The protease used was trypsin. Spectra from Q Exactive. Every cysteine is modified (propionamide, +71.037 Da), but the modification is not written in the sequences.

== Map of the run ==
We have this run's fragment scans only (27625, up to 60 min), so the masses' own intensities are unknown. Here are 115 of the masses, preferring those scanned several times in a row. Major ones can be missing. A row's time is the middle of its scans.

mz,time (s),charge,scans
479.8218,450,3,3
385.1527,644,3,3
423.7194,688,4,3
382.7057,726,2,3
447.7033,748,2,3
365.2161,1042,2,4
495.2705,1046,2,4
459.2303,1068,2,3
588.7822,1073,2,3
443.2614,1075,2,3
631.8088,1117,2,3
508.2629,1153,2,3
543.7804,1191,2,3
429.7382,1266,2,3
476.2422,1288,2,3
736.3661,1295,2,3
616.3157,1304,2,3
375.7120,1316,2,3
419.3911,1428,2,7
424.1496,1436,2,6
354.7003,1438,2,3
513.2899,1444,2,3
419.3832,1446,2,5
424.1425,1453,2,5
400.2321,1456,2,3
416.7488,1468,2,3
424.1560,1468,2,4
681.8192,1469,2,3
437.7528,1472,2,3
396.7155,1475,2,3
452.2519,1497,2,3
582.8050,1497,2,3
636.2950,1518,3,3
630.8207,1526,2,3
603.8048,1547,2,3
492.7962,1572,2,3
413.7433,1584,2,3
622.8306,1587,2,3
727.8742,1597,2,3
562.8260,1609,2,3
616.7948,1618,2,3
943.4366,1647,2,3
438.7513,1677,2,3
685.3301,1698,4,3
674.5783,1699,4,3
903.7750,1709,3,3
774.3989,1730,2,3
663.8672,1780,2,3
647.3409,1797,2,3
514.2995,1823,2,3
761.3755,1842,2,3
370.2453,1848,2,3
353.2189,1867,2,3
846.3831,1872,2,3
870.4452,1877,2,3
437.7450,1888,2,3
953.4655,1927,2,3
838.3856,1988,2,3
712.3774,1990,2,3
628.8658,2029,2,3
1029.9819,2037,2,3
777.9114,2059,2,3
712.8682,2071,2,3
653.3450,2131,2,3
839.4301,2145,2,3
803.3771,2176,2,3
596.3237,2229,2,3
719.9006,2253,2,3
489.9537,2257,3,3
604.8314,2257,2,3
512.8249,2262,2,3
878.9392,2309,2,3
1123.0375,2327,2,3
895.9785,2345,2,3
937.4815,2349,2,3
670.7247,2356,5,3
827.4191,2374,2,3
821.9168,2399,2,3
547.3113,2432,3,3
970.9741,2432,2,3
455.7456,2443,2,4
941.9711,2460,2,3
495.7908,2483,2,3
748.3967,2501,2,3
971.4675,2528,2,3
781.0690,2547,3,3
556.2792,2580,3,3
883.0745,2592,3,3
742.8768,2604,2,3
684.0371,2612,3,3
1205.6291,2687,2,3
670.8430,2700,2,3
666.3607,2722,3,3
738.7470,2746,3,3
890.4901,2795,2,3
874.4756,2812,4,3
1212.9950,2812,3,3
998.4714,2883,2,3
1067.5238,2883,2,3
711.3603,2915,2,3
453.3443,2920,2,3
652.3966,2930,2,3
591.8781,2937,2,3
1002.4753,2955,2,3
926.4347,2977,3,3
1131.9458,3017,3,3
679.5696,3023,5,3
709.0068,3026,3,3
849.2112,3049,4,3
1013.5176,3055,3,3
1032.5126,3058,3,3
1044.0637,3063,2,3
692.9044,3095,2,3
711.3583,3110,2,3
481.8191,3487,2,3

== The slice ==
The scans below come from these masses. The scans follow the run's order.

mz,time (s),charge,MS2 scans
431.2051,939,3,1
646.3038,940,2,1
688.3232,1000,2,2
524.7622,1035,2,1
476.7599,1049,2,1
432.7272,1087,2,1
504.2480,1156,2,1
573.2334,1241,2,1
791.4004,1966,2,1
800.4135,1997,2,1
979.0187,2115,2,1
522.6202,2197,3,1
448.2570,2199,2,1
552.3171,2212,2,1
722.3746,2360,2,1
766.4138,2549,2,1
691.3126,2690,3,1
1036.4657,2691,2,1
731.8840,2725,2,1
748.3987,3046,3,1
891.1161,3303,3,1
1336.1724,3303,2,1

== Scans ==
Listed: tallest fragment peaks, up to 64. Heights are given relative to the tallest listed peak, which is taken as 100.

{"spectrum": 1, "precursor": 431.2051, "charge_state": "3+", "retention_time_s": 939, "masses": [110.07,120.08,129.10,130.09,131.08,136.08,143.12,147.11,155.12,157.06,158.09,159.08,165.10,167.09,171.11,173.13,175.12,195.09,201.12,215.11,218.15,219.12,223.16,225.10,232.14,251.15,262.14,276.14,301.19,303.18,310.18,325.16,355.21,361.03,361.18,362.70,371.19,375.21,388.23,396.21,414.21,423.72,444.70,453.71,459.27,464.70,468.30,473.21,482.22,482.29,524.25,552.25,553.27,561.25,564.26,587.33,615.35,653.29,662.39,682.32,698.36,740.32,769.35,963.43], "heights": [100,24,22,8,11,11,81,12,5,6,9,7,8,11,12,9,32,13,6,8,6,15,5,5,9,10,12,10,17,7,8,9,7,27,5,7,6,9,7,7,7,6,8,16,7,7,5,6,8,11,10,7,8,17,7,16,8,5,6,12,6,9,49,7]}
Rank 1: GISAGHSENTYR - almost certain, 99%
Ion assignments: 110.07 = imm H, 131.08 = internal-SA-CO, 136.08 = imm Y, 143.12 = a2+, 158.09 = y1-NH3+, 159.08 = internal-SA, 167.09 = internal-GH-CO, 171.11 = b2+, 173.13 = internal-IS-CO, 175.12 = y1+, 195.09 = internal-GH, 201.12 = internal-IS, 225.10 = internal-HS, 444.70 = y7-H2O++, 453.71 = y7++, 473.21 = y8-H2O++, 482.22 = y8++, 552.25 = y10-H2O++, 553.27 = y4+, 561.25 = y10++, 682.32 = y5+, 769.35 = y6+, 963.43 = y8+

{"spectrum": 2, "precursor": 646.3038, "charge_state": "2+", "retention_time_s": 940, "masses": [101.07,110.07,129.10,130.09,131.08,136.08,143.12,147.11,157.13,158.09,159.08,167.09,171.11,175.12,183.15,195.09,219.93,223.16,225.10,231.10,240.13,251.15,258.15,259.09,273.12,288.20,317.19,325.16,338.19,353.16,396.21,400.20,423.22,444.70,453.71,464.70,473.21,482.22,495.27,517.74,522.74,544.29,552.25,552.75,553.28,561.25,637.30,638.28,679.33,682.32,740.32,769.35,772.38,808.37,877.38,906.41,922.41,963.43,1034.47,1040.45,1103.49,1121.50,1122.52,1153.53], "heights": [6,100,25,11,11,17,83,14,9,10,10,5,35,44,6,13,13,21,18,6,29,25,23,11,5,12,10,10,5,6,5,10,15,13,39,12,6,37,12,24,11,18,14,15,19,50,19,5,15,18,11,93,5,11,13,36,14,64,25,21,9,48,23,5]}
Same neutral mass as scan 1, in a different charge state and at about the same time. Shared peaks include that scan's y1+, y4+, y5+, y6+, y7++, y8+, y8++ and y10++.
Rank 1: GISAGHSENTYR - almost certain, 99%
Ion assignments: 110.07 = imm H, 131.08 = internal-SA-CO, 136.08 = imm Y, 143.12 = a2+, 158.09 = y1-NH3+, 159.08 = internal-SA, 167.09 = internal-GH-CO, 171.11 = b2+, 175.12 = y1+, 195.09 = internal-GH, 225.10 = internal-HS, 240.13 = b3-H2O+, 258.15 = b3+, 338.19 = y2+, 353.16 = internal-SAGH, 444.70 = y7-H2O++, 453.71 = y7++, 473.21 = y8-H2O++, 482.22 = y8++, 517.74 = y9++, 552.25 = y10-H2O++, 552.75 = y10-NH3++, 553.28 = y4+, 561.25 = y10++, 637.30 = prec-H2O++, 682.32 = y5+, 769.35 = y6+, 906.41 = y7+, 963.43 = y8+, 1034.47 = y9+, 1103.49 = y10-H2O+, 1121.50 = y10+

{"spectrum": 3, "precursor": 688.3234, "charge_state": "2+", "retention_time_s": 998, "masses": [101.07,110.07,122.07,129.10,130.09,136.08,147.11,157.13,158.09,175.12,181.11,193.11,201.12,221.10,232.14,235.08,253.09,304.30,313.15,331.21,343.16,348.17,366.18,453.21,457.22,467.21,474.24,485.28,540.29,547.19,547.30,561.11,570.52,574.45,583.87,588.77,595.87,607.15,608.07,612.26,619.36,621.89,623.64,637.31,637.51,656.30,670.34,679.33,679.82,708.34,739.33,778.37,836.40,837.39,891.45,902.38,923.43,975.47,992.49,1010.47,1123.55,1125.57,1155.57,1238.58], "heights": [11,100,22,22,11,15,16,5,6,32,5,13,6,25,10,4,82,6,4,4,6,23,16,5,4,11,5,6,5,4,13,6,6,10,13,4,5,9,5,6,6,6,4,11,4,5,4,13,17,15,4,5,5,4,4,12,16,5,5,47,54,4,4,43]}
Rank 1: HDLSSQAYQGGGR - almost certain, 99%
Ion assignments: 101.07 = imm Q, 110.07 = imm H, 136.08 = imm Y, 158.09 = y1-NH3+, 175.12 = y1+, 201.12 = internal-LS, 232.14 = y2+, 235.08 = b2-H2O+, 253.09 = b2+, 348.17 = b3-H2O+, 366.18 = b3+, 453.21 = b4+, 457.22 = y5-NH3+, 474.24 = y5+, 637.31 = y6+, 708.34 = y7+, 739.33 = b7+, 836.40 = y8+, 923.43 = y9+, 1010.47 = y10+, 1123.55 = y11+, 1238.58 = y12+

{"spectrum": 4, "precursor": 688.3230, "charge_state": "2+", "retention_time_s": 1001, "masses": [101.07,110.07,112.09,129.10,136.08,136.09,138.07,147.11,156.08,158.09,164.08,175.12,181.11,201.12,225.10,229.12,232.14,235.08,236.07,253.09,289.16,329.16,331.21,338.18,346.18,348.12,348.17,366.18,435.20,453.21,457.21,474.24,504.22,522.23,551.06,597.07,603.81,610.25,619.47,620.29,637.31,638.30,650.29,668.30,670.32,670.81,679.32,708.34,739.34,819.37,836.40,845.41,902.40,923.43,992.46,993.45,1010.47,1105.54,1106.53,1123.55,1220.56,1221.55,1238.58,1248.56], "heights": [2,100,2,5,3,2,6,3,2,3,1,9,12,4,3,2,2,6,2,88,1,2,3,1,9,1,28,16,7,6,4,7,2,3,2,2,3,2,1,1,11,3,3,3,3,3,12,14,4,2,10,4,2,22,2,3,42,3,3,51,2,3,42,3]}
The same precursor as scan 3 and at about the same time. Shared peaks include scan 3's y5+, y6+, y7+, y8+, y9+, y10+, y11+ and y12+.
Rank 1: HDLSSQAYQGGGR - almost certain, 99%
Ion assignments: 101.07 = imm Q, 110.07 = imm H, 112.09 = imm R-NH3, 136.08 = imm Y, 158.09 = y1-NH3+, 175.12 = y1+, 201.12 = internal-LS, 225.10 = a2+, 229.12 = internal-DL, 232.14 = y2+, 235.08 = b2-H2O+, 253.09 = b2+, 289.16 = y3+, 329.16 = y4-NH3+, 338.18 = a3+, 346.18 = y4+, 348.17 = b3-H2O+, 366.18 = b3+, 435.20 = b4-H2O+, 453.21 = b4+, 457.21 = y5-NH3+, 474.24 = y5+, 522.23 = b5-H2O+, 620.29 = y6-NH3+, 637.31 = y6+, 650.29 = b6-H2O+, 668.30 = b6+, 679.32 = prec-H2O++, 708.34 = y7+, 739.34 = b7+, 819.37 = y8-NH3+, 836.40 = y8+, 902.40 = b8+, 923.43 = y9+, 992.46 = y10-H2O+, 993.45 = y10-NH3+, 1010.47 = y10+, 1105.54 = y11-H2O+, 1106.53 = y11-NH3+, 1123.55 = y11+, 1220.56 = y12-H2O+, 1221.55 = y12-NH3+, 1238.58 = y12+

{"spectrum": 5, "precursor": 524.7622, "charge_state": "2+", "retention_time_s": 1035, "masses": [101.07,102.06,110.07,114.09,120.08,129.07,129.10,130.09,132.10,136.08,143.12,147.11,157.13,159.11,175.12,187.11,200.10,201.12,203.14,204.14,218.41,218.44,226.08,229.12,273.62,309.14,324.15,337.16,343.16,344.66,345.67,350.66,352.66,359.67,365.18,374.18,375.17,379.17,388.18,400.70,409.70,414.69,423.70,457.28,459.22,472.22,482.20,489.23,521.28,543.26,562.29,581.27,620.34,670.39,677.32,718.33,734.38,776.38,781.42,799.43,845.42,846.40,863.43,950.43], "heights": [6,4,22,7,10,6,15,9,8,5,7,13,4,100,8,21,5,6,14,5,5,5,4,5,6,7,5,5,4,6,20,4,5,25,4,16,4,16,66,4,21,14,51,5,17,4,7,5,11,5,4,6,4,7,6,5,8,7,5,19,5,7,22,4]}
Rank 1: AGTHDVHGAAL - almost certain, 99%
Ion assignments: 101.07 = a2+, 110.07 = imm H, 114.09 = y1-H2O+, 129.07 = b2+, 132.10 = y1+, 200.10 = internal-GAA, 203.14 = y2+, 337.16 = internal-HGAA, 350.66 = b7-H2O++, 359.67 = b7++, 379.17 = b8-H2O++, 388.18 = b8++, 414.69 = b9-H2O++, 423.70 = b9++, 459.22 = b10++, 482.20 = b5+, 581.27 = b6+, 718.33 = b7+

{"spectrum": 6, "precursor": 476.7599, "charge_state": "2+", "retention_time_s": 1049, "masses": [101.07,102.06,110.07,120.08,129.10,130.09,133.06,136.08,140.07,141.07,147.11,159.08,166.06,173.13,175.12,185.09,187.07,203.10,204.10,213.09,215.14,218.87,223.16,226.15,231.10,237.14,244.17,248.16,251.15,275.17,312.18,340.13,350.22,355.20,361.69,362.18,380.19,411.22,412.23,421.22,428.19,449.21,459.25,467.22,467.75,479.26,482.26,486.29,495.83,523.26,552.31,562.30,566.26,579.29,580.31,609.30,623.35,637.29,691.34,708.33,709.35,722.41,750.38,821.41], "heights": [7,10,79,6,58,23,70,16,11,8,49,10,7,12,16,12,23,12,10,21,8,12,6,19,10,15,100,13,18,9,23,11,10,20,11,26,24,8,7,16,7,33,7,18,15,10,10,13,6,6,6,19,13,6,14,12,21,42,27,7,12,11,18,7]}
Rank 1: ETVHLEPK - almost certain, 99%
Ion assignments: 102.06 = a1+, 110.07 = imm H, 129.10 = y1-H2O+, 130.09 = y1-NH3+, 147.11 = y1+, 203.10 = a2+, 213.09 = b2-H2O+, 223.16 = internal-HL-CO, 226.15 = y2-H2O+, 231.10 = b2+, 237.14 = internal-VH, 244.17 = y2+, 251.15 = internal-HL, 312.18 = y5++, 350.22 = internal-VHL, 355.20 = y3-H2O+, 362.18 = internal-HLE-H2O, 380.19 = internal-HLE, 412.23 = y7++, 449.21 = b4-H2O+, 467.22 = b4+, 467.75 = prec-H2O++, 479.26 = internal-VHLE, 486.29 = y4+, 552.31 = a5+, 562.30 = b5-H2O+, 580.31 = b5+, 623.35 = y5+, 691.34 = b6-H2O+, 709.35 = b6+, 722.41 = y6+

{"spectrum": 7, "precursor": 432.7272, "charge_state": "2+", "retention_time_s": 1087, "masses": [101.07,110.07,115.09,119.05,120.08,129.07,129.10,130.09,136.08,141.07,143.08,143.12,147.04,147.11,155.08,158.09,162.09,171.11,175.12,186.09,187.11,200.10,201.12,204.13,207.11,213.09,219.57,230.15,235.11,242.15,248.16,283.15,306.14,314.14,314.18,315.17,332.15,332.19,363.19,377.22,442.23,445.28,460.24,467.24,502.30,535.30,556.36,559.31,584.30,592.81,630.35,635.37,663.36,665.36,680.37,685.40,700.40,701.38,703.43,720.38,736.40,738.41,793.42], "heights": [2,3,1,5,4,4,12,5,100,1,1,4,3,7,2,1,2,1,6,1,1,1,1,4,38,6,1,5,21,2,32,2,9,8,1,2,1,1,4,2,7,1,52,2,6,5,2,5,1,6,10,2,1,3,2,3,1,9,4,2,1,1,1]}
Rank 1: YAAVPDTK - almost certain, 99%
Ion assignments: 115.09 = internal-AA-CO, 129.10 = y1-H2O+, 130.09 = y1-NH3+, 136.08 = imm Y, 143.08 = internal-AA, 143.12 = internal-AV-CO, 147.11 = y1+, 171.11 = internal-AV, 207.11 = a2+, 213.09 = internal-PD, 230.15 = y2-H2O+, 235.11 = b2+, 242.15 = internal-AAV, 248.16 = y2+, 306.14 = b3+, 314.14 = internal-PDT, 363.19 = y3+, 442.23 = y4-H2O+, 460.24 = y4+, 559.31 = y5+, 630.35 = y6+, 701.38 = y7+

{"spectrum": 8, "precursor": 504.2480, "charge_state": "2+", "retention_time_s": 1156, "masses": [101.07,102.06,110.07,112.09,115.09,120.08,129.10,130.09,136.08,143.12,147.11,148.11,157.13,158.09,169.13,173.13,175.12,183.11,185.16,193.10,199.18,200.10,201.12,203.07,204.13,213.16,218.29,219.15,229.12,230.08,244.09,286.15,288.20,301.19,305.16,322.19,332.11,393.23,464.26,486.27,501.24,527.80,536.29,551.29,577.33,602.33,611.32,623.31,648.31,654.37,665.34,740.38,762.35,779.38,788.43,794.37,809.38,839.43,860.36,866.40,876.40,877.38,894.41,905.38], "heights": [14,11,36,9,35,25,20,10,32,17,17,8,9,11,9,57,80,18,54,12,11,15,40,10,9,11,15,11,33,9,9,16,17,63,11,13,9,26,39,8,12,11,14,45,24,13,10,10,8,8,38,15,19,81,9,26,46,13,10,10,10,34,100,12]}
Rank 1: IDNNSAAFR - almost certain, 99%
Ion assignments: 112.09 = imm R-NH3, 120.08 = imm F, 158.09 = y1-NH3+, 175.12 = y1+, 201.12 = a2+, 229.12 = b2+, 230.08 = internal-DN, 305.16 = y2-NH3+, 322.19 = y2+, 393.23 = y3+, 464.26 = y4+, 551.29 = y5+, 648.31 = y6-NH3+, 665.34 = y6+, 762.35 = y7-NH3+, 779.38 = y7+, 876.40 = y8-H2O+, 877.38 = y8-NH3+, 894.41 = y8+

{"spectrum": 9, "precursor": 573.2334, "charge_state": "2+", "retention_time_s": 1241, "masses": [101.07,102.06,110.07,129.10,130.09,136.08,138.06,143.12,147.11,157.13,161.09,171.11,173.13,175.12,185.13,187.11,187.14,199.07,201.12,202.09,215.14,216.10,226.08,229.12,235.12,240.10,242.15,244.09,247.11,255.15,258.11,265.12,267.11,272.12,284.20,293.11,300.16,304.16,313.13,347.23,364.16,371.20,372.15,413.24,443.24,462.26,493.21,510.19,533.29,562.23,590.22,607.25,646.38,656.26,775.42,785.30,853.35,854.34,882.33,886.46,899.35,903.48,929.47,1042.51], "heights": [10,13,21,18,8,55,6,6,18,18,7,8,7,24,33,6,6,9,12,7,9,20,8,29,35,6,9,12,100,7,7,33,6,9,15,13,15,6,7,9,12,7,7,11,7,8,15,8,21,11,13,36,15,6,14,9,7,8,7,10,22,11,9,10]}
Rank 1: YEPHEENPM - highly likely, 95%
Ion assignments: 102.06 = imm E, 110.07 = imm H, 136.08 = imm Y, 247.11 = y2+, 265.12 = a2+, 293.11 = b2+, 364.16 = internal-EPH, 372.15 = b3-H2O+, 493.21 = internal-EPHE, 510.19 = internal-HEEN, 607.25 = internal-PHEEN, 656.26 = b5+, 785.30 = b6+, 853.35 = y7+, 882.33 = b7-NH3+, 899.35 = b7+

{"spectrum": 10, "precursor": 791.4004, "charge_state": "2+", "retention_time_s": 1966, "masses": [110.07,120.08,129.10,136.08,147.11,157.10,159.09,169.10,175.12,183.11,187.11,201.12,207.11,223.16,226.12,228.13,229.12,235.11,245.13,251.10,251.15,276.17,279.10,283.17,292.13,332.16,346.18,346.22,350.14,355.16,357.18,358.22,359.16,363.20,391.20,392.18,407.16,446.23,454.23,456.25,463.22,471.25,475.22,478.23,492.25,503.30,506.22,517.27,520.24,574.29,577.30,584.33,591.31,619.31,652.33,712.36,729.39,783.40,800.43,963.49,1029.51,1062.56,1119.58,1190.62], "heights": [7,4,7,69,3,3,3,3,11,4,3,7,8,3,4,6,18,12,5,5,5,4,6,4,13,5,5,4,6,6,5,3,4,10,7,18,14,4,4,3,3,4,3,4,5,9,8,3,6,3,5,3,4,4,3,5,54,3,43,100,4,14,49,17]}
Rank 1: LDYAGVYAPEQVTR - almost certain, 99%
Ion assignments: 129.10 = internal-GV-CO, 136.08 = imm Y, 157.10 = internal-GV, 169.10 = internal-AP, 175.12 = y1+, 201.12 = a2+, 207.11 = internal-YA-CO, 228.13 = internal-QV, 229.12 = b2+, 235.11 = internal-YA, 251.10 = internal-DY-CO, 276.17 = y2+, 279.10 = internal-DY, 292.13 = internal-YAG, 332.16 = internal-YAP, 350.14 = internal-DYA, 355.16 = internal-PEQ, 357.18 = internal-EQV, 391.20 = internal-YAGV, 392.18 = b3+, 407.16 = internal-DYAG, 454.23 = internal-PEQV, 463.22 = b4+, 492.25 = a5+, 503.30 = y4+, 520.24 = b5+, 591.31 = a6+, 619.31 = b6+, 712.36 = y6-NH3+, 729.39 = y6+, 783.40 = y7-NH3+, 800.43 = y7+, 963.49 = y8+, 1062.56 = y9+, 1119.58 = y10+, 1190.62 = y11+

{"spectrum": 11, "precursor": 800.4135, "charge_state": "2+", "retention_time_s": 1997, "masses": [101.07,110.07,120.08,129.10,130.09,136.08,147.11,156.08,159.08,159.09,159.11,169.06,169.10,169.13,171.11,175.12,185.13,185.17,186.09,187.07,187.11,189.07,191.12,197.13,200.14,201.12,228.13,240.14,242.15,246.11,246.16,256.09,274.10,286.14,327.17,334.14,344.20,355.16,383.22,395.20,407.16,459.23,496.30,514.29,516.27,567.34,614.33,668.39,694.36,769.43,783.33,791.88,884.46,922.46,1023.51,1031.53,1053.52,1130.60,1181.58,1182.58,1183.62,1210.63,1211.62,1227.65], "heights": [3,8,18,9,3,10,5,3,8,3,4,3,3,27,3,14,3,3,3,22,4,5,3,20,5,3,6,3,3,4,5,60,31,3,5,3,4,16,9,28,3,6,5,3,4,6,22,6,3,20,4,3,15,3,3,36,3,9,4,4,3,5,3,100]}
Rank 1: DASVPVFDTTAIHAR - almost certain, 99%
Ion assignments: 110.07 = imm H, 120.08 = imm F, 159.08 = a2+, 159.11 = internal-SV-CO, 169.06 = b2-H2O+, 169.10 = internal-SV-H2O, 169.13 = internal-VP-CO, 175.12 = y1+, 185.13 = internal-AI, 187.07 = b2+, 187.11 = internal-SV, 197.13 = internal-VP, 246.11 = a3+, 246.16 = y2+, 256.09 = b3-H2O+, 274.10 = b3+, 344.20 = internal-PVF, 355.16 = b4-H2O+, 383.22 = y3+, 459.23 = internal-PVFD, 496.30 = y4+, 516.27 = y9++, 567.34 = y5+, 614.33 = y11++, 668.39 = y6+, 769.43 = y7+, 884.46 = y8+, 1031.53 = y9+, 1130.60 = y10+, 1210.63 = y11-NH3+, 1227.65 = y11+

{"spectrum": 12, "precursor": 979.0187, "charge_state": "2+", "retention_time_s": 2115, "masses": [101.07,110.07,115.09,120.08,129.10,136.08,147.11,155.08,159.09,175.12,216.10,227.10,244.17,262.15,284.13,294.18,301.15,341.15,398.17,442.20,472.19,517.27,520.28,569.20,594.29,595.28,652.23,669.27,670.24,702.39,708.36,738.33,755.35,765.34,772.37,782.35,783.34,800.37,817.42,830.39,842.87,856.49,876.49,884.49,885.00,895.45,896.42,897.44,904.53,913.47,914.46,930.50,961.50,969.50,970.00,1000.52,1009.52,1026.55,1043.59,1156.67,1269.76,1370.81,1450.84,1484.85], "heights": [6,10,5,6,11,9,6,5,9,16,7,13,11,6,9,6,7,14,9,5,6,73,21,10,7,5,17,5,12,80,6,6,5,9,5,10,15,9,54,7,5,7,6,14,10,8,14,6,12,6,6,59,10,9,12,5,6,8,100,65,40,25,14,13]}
Rank 1: GMGPENTLILIDGKPASSR as its M+1 isotope - almost certain, 99%
Ion assignments: 155.08 = internal-GP, 175.12 = y1+, 216.10 = internal-NT, 227.10 = internal-PE, 262.15 = y2+, 284.13 = internal-GPE, 301.15 = internal-DGK, 341.15 = internal-PEN, 398.17 = internal-GPEN, 472.19 = b5+, 517.27 = y5+, 569.20 = b6-NH3+, 669.27 = b7-H2O+, 670.24 = b7-NH3+, 702.39 = y7+, 772.37 = a8+, 782.35 = b8-H2O+, 783.34 = b8-NH3+, 800.37 = b8+, 817.42 = y8+, 884.49 = y17++, 895.45 = b9-H2O+, 896.42 = b9-NH3+, 913.47 = y9-NH3+, 930.50 = y9+, 969.50 = prec-H2O++, 970.00 = prec-NH3++, 1026.55 = b10+, 1043.59 = y10+, 1156.67 = y11+, 1269.76 = y12+, 1370.81 = y13+, 1484.85 = y14+

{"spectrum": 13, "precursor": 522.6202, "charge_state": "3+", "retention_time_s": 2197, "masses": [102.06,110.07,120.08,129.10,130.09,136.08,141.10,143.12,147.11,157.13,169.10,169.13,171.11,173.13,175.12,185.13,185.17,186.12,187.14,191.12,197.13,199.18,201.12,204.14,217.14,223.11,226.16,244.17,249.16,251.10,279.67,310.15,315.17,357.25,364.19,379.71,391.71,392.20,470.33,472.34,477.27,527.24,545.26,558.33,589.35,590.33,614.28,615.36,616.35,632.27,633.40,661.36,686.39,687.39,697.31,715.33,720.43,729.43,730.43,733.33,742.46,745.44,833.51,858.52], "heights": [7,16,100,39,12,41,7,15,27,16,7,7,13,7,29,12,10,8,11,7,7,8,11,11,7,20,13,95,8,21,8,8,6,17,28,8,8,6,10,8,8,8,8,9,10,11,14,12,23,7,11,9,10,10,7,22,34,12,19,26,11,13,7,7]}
Rank 1: KGEETSTLSYLLPK - almost certain, 99%
Ion assignments: 102.06 = imm E, 129.10 = y1-H2O+, 130.09 = y1-NH3+, 136.08 = imm Y, 147.11 = y1+, 169.10 = b2-NH3+, 186.12 = b2+, 244.17 = y2+, 315.17 = b3+, 357.25 = y3+, 364.19 = internal-LSY, 470.33 = y4+, 477.27 = internal-LSYL, 527.24 = b5-H2O+, 545.26 = b5+, 614.28 = b6-H2O+, 633.40 = y5+, 715.33 = b7-H2O+, 720.43 = y6+, 733.33 = b7+, 833.51 = y7+
Looks chimeric with: KPVGSFLFAGPTGVGK [z=3] - 204.14 = y2+, 226.16 = b2+, 558.33 = y6+, 616.35 = b6+, 686.39 = y8+, 729.43 = b7+

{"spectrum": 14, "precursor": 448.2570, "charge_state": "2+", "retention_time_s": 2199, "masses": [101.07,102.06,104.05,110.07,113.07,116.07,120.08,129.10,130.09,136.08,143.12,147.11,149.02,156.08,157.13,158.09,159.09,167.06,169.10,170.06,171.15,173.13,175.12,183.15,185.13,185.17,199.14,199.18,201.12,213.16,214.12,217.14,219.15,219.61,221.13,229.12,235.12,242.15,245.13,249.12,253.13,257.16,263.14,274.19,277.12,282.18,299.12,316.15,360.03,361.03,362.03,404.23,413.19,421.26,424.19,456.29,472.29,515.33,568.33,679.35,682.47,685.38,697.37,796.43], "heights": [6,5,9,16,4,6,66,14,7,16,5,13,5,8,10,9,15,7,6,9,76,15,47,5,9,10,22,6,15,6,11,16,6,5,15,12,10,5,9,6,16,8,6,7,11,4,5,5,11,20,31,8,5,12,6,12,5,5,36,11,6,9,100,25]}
Rank 1: VVEFFVR - almost certain, 99%
Ion assignments: 102.06 = imm E, 120.08 = imm F, 158.09 = y1-NH3+, 171.15 = a2+, 175.12 = y1+, 199.14 = b2+, 201.12 = internal-VE-CO, 229.12 = internal-VE, 249.12 = internal-EF-CO, 257.16 = y2-NH3+, 274.19 = y2+, 277.12 = internal-EF, 404.23 = y3-NH3+, 421.26 = y3+, 424.19 = internal-EFF, 568.33 = y4+, 679.35 = y5-H2O+, 697.37 = y5+, 796.43 = y6+

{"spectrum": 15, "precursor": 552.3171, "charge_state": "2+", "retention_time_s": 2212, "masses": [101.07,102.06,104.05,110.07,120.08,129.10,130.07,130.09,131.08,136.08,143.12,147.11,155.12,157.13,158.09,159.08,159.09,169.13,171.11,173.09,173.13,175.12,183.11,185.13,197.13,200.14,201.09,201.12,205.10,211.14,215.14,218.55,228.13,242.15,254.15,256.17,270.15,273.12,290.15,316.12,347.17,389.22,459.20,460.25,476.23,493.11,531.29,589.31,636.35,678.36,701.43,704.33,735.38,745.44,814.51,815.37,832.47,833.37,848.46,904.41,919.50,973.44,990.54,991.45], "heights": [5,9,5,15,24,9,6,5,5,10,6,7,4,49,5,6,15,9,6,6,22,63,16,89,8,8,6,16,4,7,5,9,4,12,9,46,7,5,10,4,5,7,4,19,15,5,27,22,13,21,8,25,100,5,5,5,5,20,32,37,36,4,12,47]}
Rank 1: LAALGFAAVDR - almost certain, 99%
Ion assignments: 120.08 = imm F, 143.12 = internal-LG-CO, 157.13 = a2+, 158.09 = y1-NH3+, 171.11 = internal-LG, 175.12 = y1+, 185.13 = b2+, 205.10 = internal-GF, 242.15 = internal-ALG, 256.17 = b3+, 273.12 = y2-NH3+, 290.15 = y2+, 347.17 = internal-GFAA, 389.22 = y3+, 460.25 = y4+, 531.29 = y5+, 678.36 = y6+, 735.38 = y7+, 848.46 = y8+, 919.50 = y9+, 990.54 = y10+
Looks chimeric with: LSAEDIWDR [z=2] - 201.12 = b2+, 476.23 = y3+, 589.31 = y4+, 704.33 = y5+, 904.41 = y7+, 991.45 = y8+

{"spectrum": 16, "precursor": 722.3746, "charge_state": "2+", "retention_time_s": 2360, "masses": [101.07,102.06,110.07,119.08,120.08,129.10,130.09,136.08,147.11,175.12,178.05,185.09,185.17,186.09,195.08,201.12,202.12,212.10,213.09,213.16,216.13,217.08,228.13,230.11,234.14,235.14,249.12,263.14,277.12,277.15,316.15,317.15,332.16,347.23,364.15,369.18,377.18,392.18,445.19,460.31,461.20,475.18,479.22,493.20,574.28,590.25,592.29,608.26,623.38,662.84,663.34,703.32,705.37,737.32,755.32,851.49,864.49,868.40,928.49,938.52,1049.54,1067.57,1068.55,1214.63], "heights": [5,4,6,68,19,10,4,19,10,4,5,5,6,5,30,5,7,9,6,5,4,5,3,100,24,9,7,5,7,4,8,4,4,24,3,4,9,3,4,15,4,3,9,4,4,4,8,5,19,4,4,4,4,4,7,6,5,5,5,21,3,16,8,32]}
Rank 1: TQFESEVYILSK - almost certain, 99%
Ion assignments: 101.07 = imm Q, 102.06 = imm E, 120.08 = imm F, 129.10 = y1-H2O+, 130.09 = y1-NH3+, 136.08 = imm Y, 147.11 = y1+, 201.12 = internal-LS, 202.12 = a2+, 212.10 = b2-H2O+, 213.09 = b2-NH3+, 216.13 = y2-H2O+, 217.08 = internal-ES, 230.11 = b2+, 234.14 = y2+, 235.14 = internal-VY-CO, 249.12 = internal-FE-CO, 263.14 = internal-VY, 277.12 = internal-FE, 277.15 = internal-YI, 316.15 = internal-SEV, 347.23 = y3+, 364.15 = internal-FES, 377.18 = b3+, 392.18 = internal-EVY, 445.19 = internal-ESEV, 460.31 = y4+, 479.22 = internal-SEVY, 493.20 = internal-FESE, 623.38 = y5+, 662.84 = y11-H2O++, 663.34 = y11-NH3++, 851.49 = y7+, 938.52 = y8+, 1067.57 = y9+, 1214.63 = y10+

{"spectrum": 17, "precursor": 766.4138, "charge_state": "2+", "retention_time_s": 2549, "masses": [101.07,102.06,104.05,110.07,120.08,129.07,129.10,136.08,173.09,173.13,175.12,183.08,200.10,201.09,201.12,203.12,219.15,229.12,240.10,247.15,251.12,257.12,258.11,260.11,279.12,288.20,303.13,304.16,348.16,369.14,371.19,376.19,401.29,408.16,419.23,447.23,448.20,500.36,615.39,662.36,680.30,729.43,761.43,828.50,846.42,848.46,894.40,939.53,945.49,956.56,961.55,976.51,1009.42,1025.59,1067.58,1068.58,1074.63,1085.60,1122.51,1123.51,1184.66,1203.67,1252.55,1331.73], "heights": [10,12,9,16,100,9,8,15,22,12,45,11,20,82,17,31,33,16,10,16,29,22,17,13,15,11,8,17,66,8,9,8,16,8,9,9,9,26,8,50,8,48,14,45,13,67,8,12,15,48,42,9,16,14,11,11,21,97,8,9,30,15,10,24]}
Rank 1: AEFVEQVNDVLIR - almost certain, 99%
Ion assignments: 101.07 = imm Q, 102.06 = imm E, 120.08 = imm F, 173.09 = a2+, 175.12 = y1+, 183.08 = b2-H2O+, 201.09 = b2+, 219.15 = internal-FV-CO, 229.12 = internal-VE, 240.10 = internal-EQ-H2O, 247.15 = internal-FV, 258.11 = internal-EQ, 288.20 = y2+, 348.16 = b3+, 376.19 = internal-EFV, 401.29 = y3+, 419.23 = a4+, 447.23 = b4+, 500.36 = y4+, 615.39 = y5+, 729.43 = y6+, 828.50 = y7+, 939.53 = y8-NH3+, 956.56 = y8+, 1067.58 = y9-H2O+, 1068.58 = y9-NH3+, 1085.60 = y9+, 1184.66 = y10+, 1331.73 = y11+

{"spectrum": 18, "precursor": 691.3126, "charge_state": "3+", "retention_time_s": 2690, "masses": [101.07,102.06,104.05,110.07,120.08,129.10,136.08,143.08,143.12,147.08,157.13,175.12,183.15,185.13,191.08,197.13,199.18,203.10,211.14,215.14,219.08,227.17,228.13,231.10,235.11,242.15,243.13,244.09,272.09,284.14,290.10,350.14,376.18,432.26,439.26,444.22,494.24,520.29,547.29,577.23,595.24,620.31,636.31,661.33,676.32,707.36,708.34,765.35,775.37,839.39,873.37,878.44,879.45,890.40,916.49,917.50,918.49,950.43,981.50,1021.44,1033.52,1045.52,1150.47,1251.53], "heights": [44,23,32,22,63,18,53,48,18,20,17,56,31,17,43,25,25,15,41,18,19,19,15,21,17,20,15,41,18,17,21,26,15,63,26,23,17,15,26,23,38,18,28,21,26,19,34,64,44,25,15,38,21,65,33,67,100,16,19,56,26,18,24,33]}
Rank 1: SSDYAAIITEMDNNDGSLR - almost certain, 99%
Ion assignments: 102.06 = imm E, 104.05 = imm M, 136.08 = imm Y, 147.08 = a2+, 175.12 = y1+, 272.09 = b3-H2O+, 290.10 = b3+, 350.14 = internal-DYA, 432.26 = y4+, 547.29 = y5+, 577.23 = b6-H2O+, 595.24 = b6+, 661.33 = y6+, 775.37 = y7+, 873.37 = y8-NH3+, 890.40 = y8+, 1021.44 = y9+, 1150.47 = y10+, 1251.53 = y11+

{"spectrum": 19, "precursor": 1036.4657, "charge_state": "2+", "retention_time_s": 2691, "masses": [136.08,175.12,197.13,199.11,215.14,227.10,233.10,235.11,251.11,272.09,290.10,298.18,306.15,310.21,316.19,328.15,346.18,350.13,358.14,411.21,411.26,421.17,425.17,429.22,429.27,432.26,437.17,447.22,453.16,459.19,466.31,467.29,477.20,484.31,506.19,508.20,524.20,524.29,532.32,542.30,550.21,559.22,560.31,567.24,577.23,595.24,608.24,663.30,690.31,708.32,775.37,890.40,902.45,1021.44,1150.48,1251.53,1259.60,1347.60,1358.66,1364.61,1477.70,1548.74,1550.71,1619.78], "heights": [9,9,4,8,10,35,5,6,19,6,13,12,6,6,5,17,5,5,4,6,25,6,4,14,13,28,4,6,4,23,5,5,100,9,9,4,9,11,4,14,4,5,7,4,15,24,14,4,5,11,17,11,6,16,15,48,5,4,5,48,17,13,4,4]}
The same neutral mass as scan 18, at another charge and at about the same time. Recurring here: that scan's b6+, y1+, y4+, y7+, y8+, y9+, y10+ and y11+.
Rank 1: SSDYAAIITEMDNNDGSLR - almost certain, 99%
Ion assignments: 136.08 = imm Y, 175.12 = y1+, 197.13 = internal-IT-H2O, 215.14 = internal-IT, 235.11 = internal-YA, 272.09 = b3-H2O+, 290.10 = b3+, 306.15 = internal-YAA, 350.13 = internal-DYA, 421.17 = internal-DYAA, 425.17 = a4+, 432.26 = y4+, 437.17 = internal-SDYA, 453.16 = b4+, 506.19 = b5-H2O+, 524.20 = b5+, 567.24 = a6+, 577.23 = b6-H2O+, 595.24 = b6+, 690.31 = b7-H2O+, 708.32 = b7+, 775.37 = y7+, 890.40 = y8+, 1021.44 = y9+, 1150.48 = y10+, 1251.53 = y11+, 1364.61 = y12+, 1477.70 = y13+, 1548.74 = y14+, 1619.78 = y15+

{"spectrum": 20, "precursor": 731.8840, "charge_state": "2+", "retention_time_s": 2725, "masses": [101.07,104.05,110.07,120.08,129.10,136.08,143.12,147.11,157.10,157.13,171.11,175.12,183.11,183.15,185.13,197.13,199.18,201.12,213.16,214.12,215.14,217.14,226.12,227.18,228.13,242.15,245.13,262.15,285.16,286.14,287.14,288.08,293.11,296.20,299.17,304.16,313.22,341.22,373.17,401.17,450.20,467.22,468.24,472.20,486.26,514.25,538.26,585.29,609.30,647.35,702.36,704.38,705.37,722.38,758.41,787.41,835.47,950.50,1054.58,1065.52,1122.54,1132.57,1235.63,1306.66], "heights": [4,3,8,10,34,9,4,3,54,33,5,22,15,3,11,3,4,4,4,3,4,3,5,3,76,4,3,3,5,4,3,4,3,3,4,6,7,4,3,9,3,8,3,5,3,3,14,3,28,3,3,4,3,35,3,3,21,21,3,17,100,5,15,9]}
Rank 1: GVAIGDDILAAYER - almost certain, 99%
Ion assignments: 129.10 = a2+, 136.08 = imm Y, 143.12 = internal-VA-CO, 157.10 = b2+, 157.13 = internal-AI-CO, 171.11 = internal-VA, 175.12 = y1+, 185.13 = internal-AI, 199.18 = internal-IL-CO, 227.18 = internal-IL, 228.13 = b3+, 242.15 = internal-AIG, 286.14 = internal-IGD, 287.14 = y2-NH3+, 288.08 = internal-GDD, 293.11 = internal-YE, 304.16 = y2+, 313.22 = a4+, 341.22 = b4+, 401.17 = internal-IGDD, 450.20 = y3-NH3+, 467.22 = y3+, 538.26 = y4+, 609.30 = y5+, 704.38 = y6-H2O+, 722.38 = y6+, 835.47 = y7+, 950.50 = y8+, 1065.52 = y9+, 1122.54 = y10+, 1235.63 = y11+, 1306.66 = y12+

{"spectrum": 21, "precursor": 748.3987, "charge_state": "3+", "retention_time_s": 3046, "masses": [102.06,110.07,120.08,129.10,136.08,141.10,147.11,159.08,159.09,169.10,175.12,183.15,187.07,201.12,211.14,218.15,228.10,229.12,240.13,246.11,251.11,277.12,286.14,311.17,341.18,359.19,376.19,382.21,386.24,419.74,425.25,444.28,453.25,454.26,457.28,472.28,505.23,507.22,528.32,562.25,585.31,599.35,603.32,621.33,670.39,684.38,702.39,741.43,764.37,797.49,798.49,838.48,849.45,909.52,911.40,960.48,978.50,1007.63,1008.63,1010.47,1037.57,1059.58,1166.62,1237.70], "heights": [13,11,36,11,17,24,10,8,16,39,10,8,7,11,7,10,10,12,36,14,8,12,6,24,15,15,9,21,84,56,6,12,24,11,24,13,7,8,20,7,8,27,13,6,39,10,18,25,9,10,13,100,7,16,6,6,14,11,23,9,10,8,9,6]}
Rank 1: TGSLIMVFEVEGAAPAAAAAPAAK - almost certain, 99%
Ion assignments: 102.06 = imm E, 120.08 = imm F, 129.10 = y1-H2O+, 141.10 = internal-AP-CO, 147.11 = y1+, 159.08 = b2+, 169.10 = internal-AP, 187.07 = internal-EG, 201.12 = y2-NH3+, 218.15 = y2+, 228.10 = b3-H2O+, 229.12 = internal-EV, 240.13 = internal-AAP, 246.11 = b3+, 277.12 = internal-FE, 286.14 = internal-VEG, 311.17 = internal-AAPA, 341.18 = b4-H2O+, 359.19 = b4+, 376.19 = internal-VFE, 382.21 = internal-PAAAA, 386.24 = y4+, 419.74 = y10++, 444.28 = a5+, 453.25 = internal-PAAAAA, 457.28 = y5+, 472.28 = b5+, 505.23 = internal-FEVE, 528.32 = y6+, 585.31 = b6-H2O+, 599.35 = y7+, 603.32 = b6+, 670.39 = y8+, 684.38 = b7-H2O+, 702.39 = b7+, 741.43 = y9+, 838.48 = y10+, 849.45 = b8+, 909.52 = y11+, 960.48 = b9-H2O+, 978.50 = b9+, 1037.57 = y13+, 1166.62 = y14+

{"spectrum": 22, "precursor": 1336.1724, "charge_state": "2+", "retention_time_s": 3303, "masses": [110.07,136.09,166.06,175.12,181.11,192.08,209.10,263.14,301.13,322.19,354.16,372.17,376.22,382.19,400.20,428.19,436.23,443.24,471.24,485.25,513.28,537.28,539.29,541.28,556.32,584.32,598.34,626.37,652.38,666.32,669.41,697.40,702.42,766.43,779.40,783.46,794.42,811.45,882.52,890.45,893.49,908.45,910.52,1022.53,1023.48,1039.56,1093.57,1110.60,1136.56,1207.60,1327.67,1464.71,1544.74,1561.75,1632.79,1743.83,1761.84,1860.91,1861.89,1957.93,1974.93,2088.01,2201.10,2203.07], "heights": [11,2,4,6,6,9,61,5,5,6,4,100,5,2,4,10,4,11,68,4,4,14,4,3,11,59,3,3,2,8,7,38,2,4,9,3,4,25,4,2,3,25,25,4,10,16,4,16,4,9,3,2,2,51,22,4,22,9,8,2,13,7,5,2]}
Rank 1: AHYVLLNVEAPQEAIDELETNFR - almost certain, 99%
Ion assignments: 110.07 = imm H, 175.12 = y1+, 181.11 = a2+, 209.10 = b2+, 263.14 = internal-YV, 301.13 = internal-HY, 322.19 = y2+, 354.16 = b3-H2O+, 372.17 = b3+, 376.22 = internal-YVL, 400.20 = internal-HYV, 436.23 = y3+, 443.24 = a4+, 471.24 = b4+, 513.28 = internal-HYVL, 537.28 = y4+, 556.32 = a5+, 584.32 = b5+, 666.32 = y5+, 669.41 = a6+, 697.40 = b6+, 779.40 = y6+, 794.42 = b7-NH3+, 811.45 = b7+, 882.52 = a8+, 890.45 = y7-H2O+, 893.49 = b8-NH3+, 908.45 = y7+, 910.52 = b8+, 1022.53 = b9-NH3+, 1023.48 = y8+, 1039.56 = b9+, 1093.57 = b10-NH3+, 1110.60 = b10+, 1136.56 = y9+, 1207.60 = y10+, 1327.67 = prec-NH3++, 1544.74 = y13-NH3+, 1561.75 = y13+, 1632.79 = y14+, 1743.83 = y15-H2O+, 1761.84 = y15+, 1860.91 = y16+, 1957.93 = y17-NH3+, 1974.93 = y17+, 2088.01 = y18+, 2201.10 = y19+

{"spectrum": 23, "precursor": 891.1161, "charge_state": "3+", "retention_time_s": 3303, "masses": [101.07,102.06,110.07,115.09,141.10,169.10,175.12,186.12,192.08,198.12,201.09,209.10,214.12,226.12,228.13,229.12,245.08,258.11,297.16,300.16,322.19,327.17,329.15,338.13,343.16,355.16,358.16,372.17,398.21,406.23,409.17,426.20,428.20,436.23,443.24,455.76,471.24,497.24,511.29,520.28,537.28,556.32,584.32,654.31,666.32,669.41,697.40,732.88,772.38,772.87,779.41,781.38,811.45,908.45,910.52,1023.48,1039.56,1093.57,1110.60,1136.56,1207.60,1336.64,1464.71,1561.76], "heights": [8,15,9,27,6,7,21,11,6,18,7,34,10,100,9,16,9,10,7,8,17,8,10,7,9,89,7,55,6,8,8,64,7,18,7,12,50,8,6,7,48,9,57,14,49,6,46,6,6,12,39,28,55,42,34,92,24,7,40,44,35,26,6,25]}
The same neutral mass as scan 22, at another charge and at about the same time. Recurring here: that scan's y4+, y5+, y6+, y7+, y8+, y9+, y10+ and y13+.
Rank 1: AHYVLLNVEAPQEAIDELETNFR - almost certain, 99%
Ion assignments: 101.07 = imm Q, 102.06 = imm E, 110.07 = imm H, 141.10 = internal-AP-CO, 169.10 = internal-AP, 175.12 = y1+, 186.12 = internal-NV-CO, 198.12 = internal-PQ-CO, 201.09 = internal-EA, 209.10 = b2+, 214.12 = internal-NV, 226.12 = internal-PQ, 228.13 = internal-LN, 229.12 = internal-VE, 245.08 = internal-DE, 258.11 = internal-QE, 297.16 = internal-APQ, 300.16 = internal-VEA, 322.19 = y2+, 329.15 = internal-QEA, 343.16 = internal-NVE, 355.16 = internal-PQE, 358.16 = internal-IDE, 372.17 = b3+, 406.23 = b7++, 426.20 = internal-EAPQ, 436.23 = y3+, 443.24 = a4+, 455.76 = b8++, 471.24 = b4+, 520.28 = b9++, 537.28 = y4+, 556.32 = a5+, 584.32 = b5+, 654.31 = internal-PQEAID, 666.32 = y5+, 669.41 = a6+, 697.40 = b6+, 732.88 = b13++, 772.38 = y13-H2O++, 772.87 = y13-NH3++, 779.41 = y6+, 781.38 = y13++, 811.45 = b7+, 908.45 = y7+, 910.52 = b8+, 1023.48 = y8+, 1039.56 = b9+, 1093.57 = b10-NH3+, 1110.60 = b10+, 1136.56 = y9+, 1207.60 = y10+, 1336.64 = y11+, 1561.76 = y13+

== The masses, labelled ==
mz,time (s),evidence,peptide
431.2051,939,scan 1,GISAGHSENTYR
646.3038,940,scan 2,GISAGHSENTYR
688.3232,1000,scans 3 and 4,HDLSSQAYQGGGR
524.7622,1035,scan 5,AGTHDVHGAAL
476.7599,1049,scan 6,ETVHLEPK
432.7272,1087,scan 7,YAAVPDTK
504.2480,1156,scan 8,IDNNSAAFR
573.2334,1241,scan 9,YEPHEENPM
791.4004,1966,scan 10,LDYAGVYAPEQVTR
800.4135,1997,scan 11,DASVPVFDTTAIHAR
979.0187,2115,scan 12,GMGPENTLILIDGKPASSR as its M+1 isotope
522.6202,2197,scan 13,KGEETSTLSYLLPK
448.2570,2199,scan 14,VVEFFVR
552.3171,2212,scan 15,LAALGFAAVDR
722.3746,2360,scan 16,TQFESEVYILSK
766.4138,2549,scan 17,AEFVEQVNDVLIR
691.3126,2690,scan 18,SSDYAAIITEMDNNDGSLR
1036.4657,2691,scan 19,SSDYAAIITEMDNNDGSLR
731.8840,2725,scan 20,GVAIGDDILAAYER
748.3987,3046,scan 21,TGSLIMVFEVEGAAPAAAAAPAAK
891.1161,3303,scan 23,AHYVLLNVEAPQEAIDELETNFR
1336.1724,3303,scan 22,AHYVLLNVEAPQEAIDELETNFR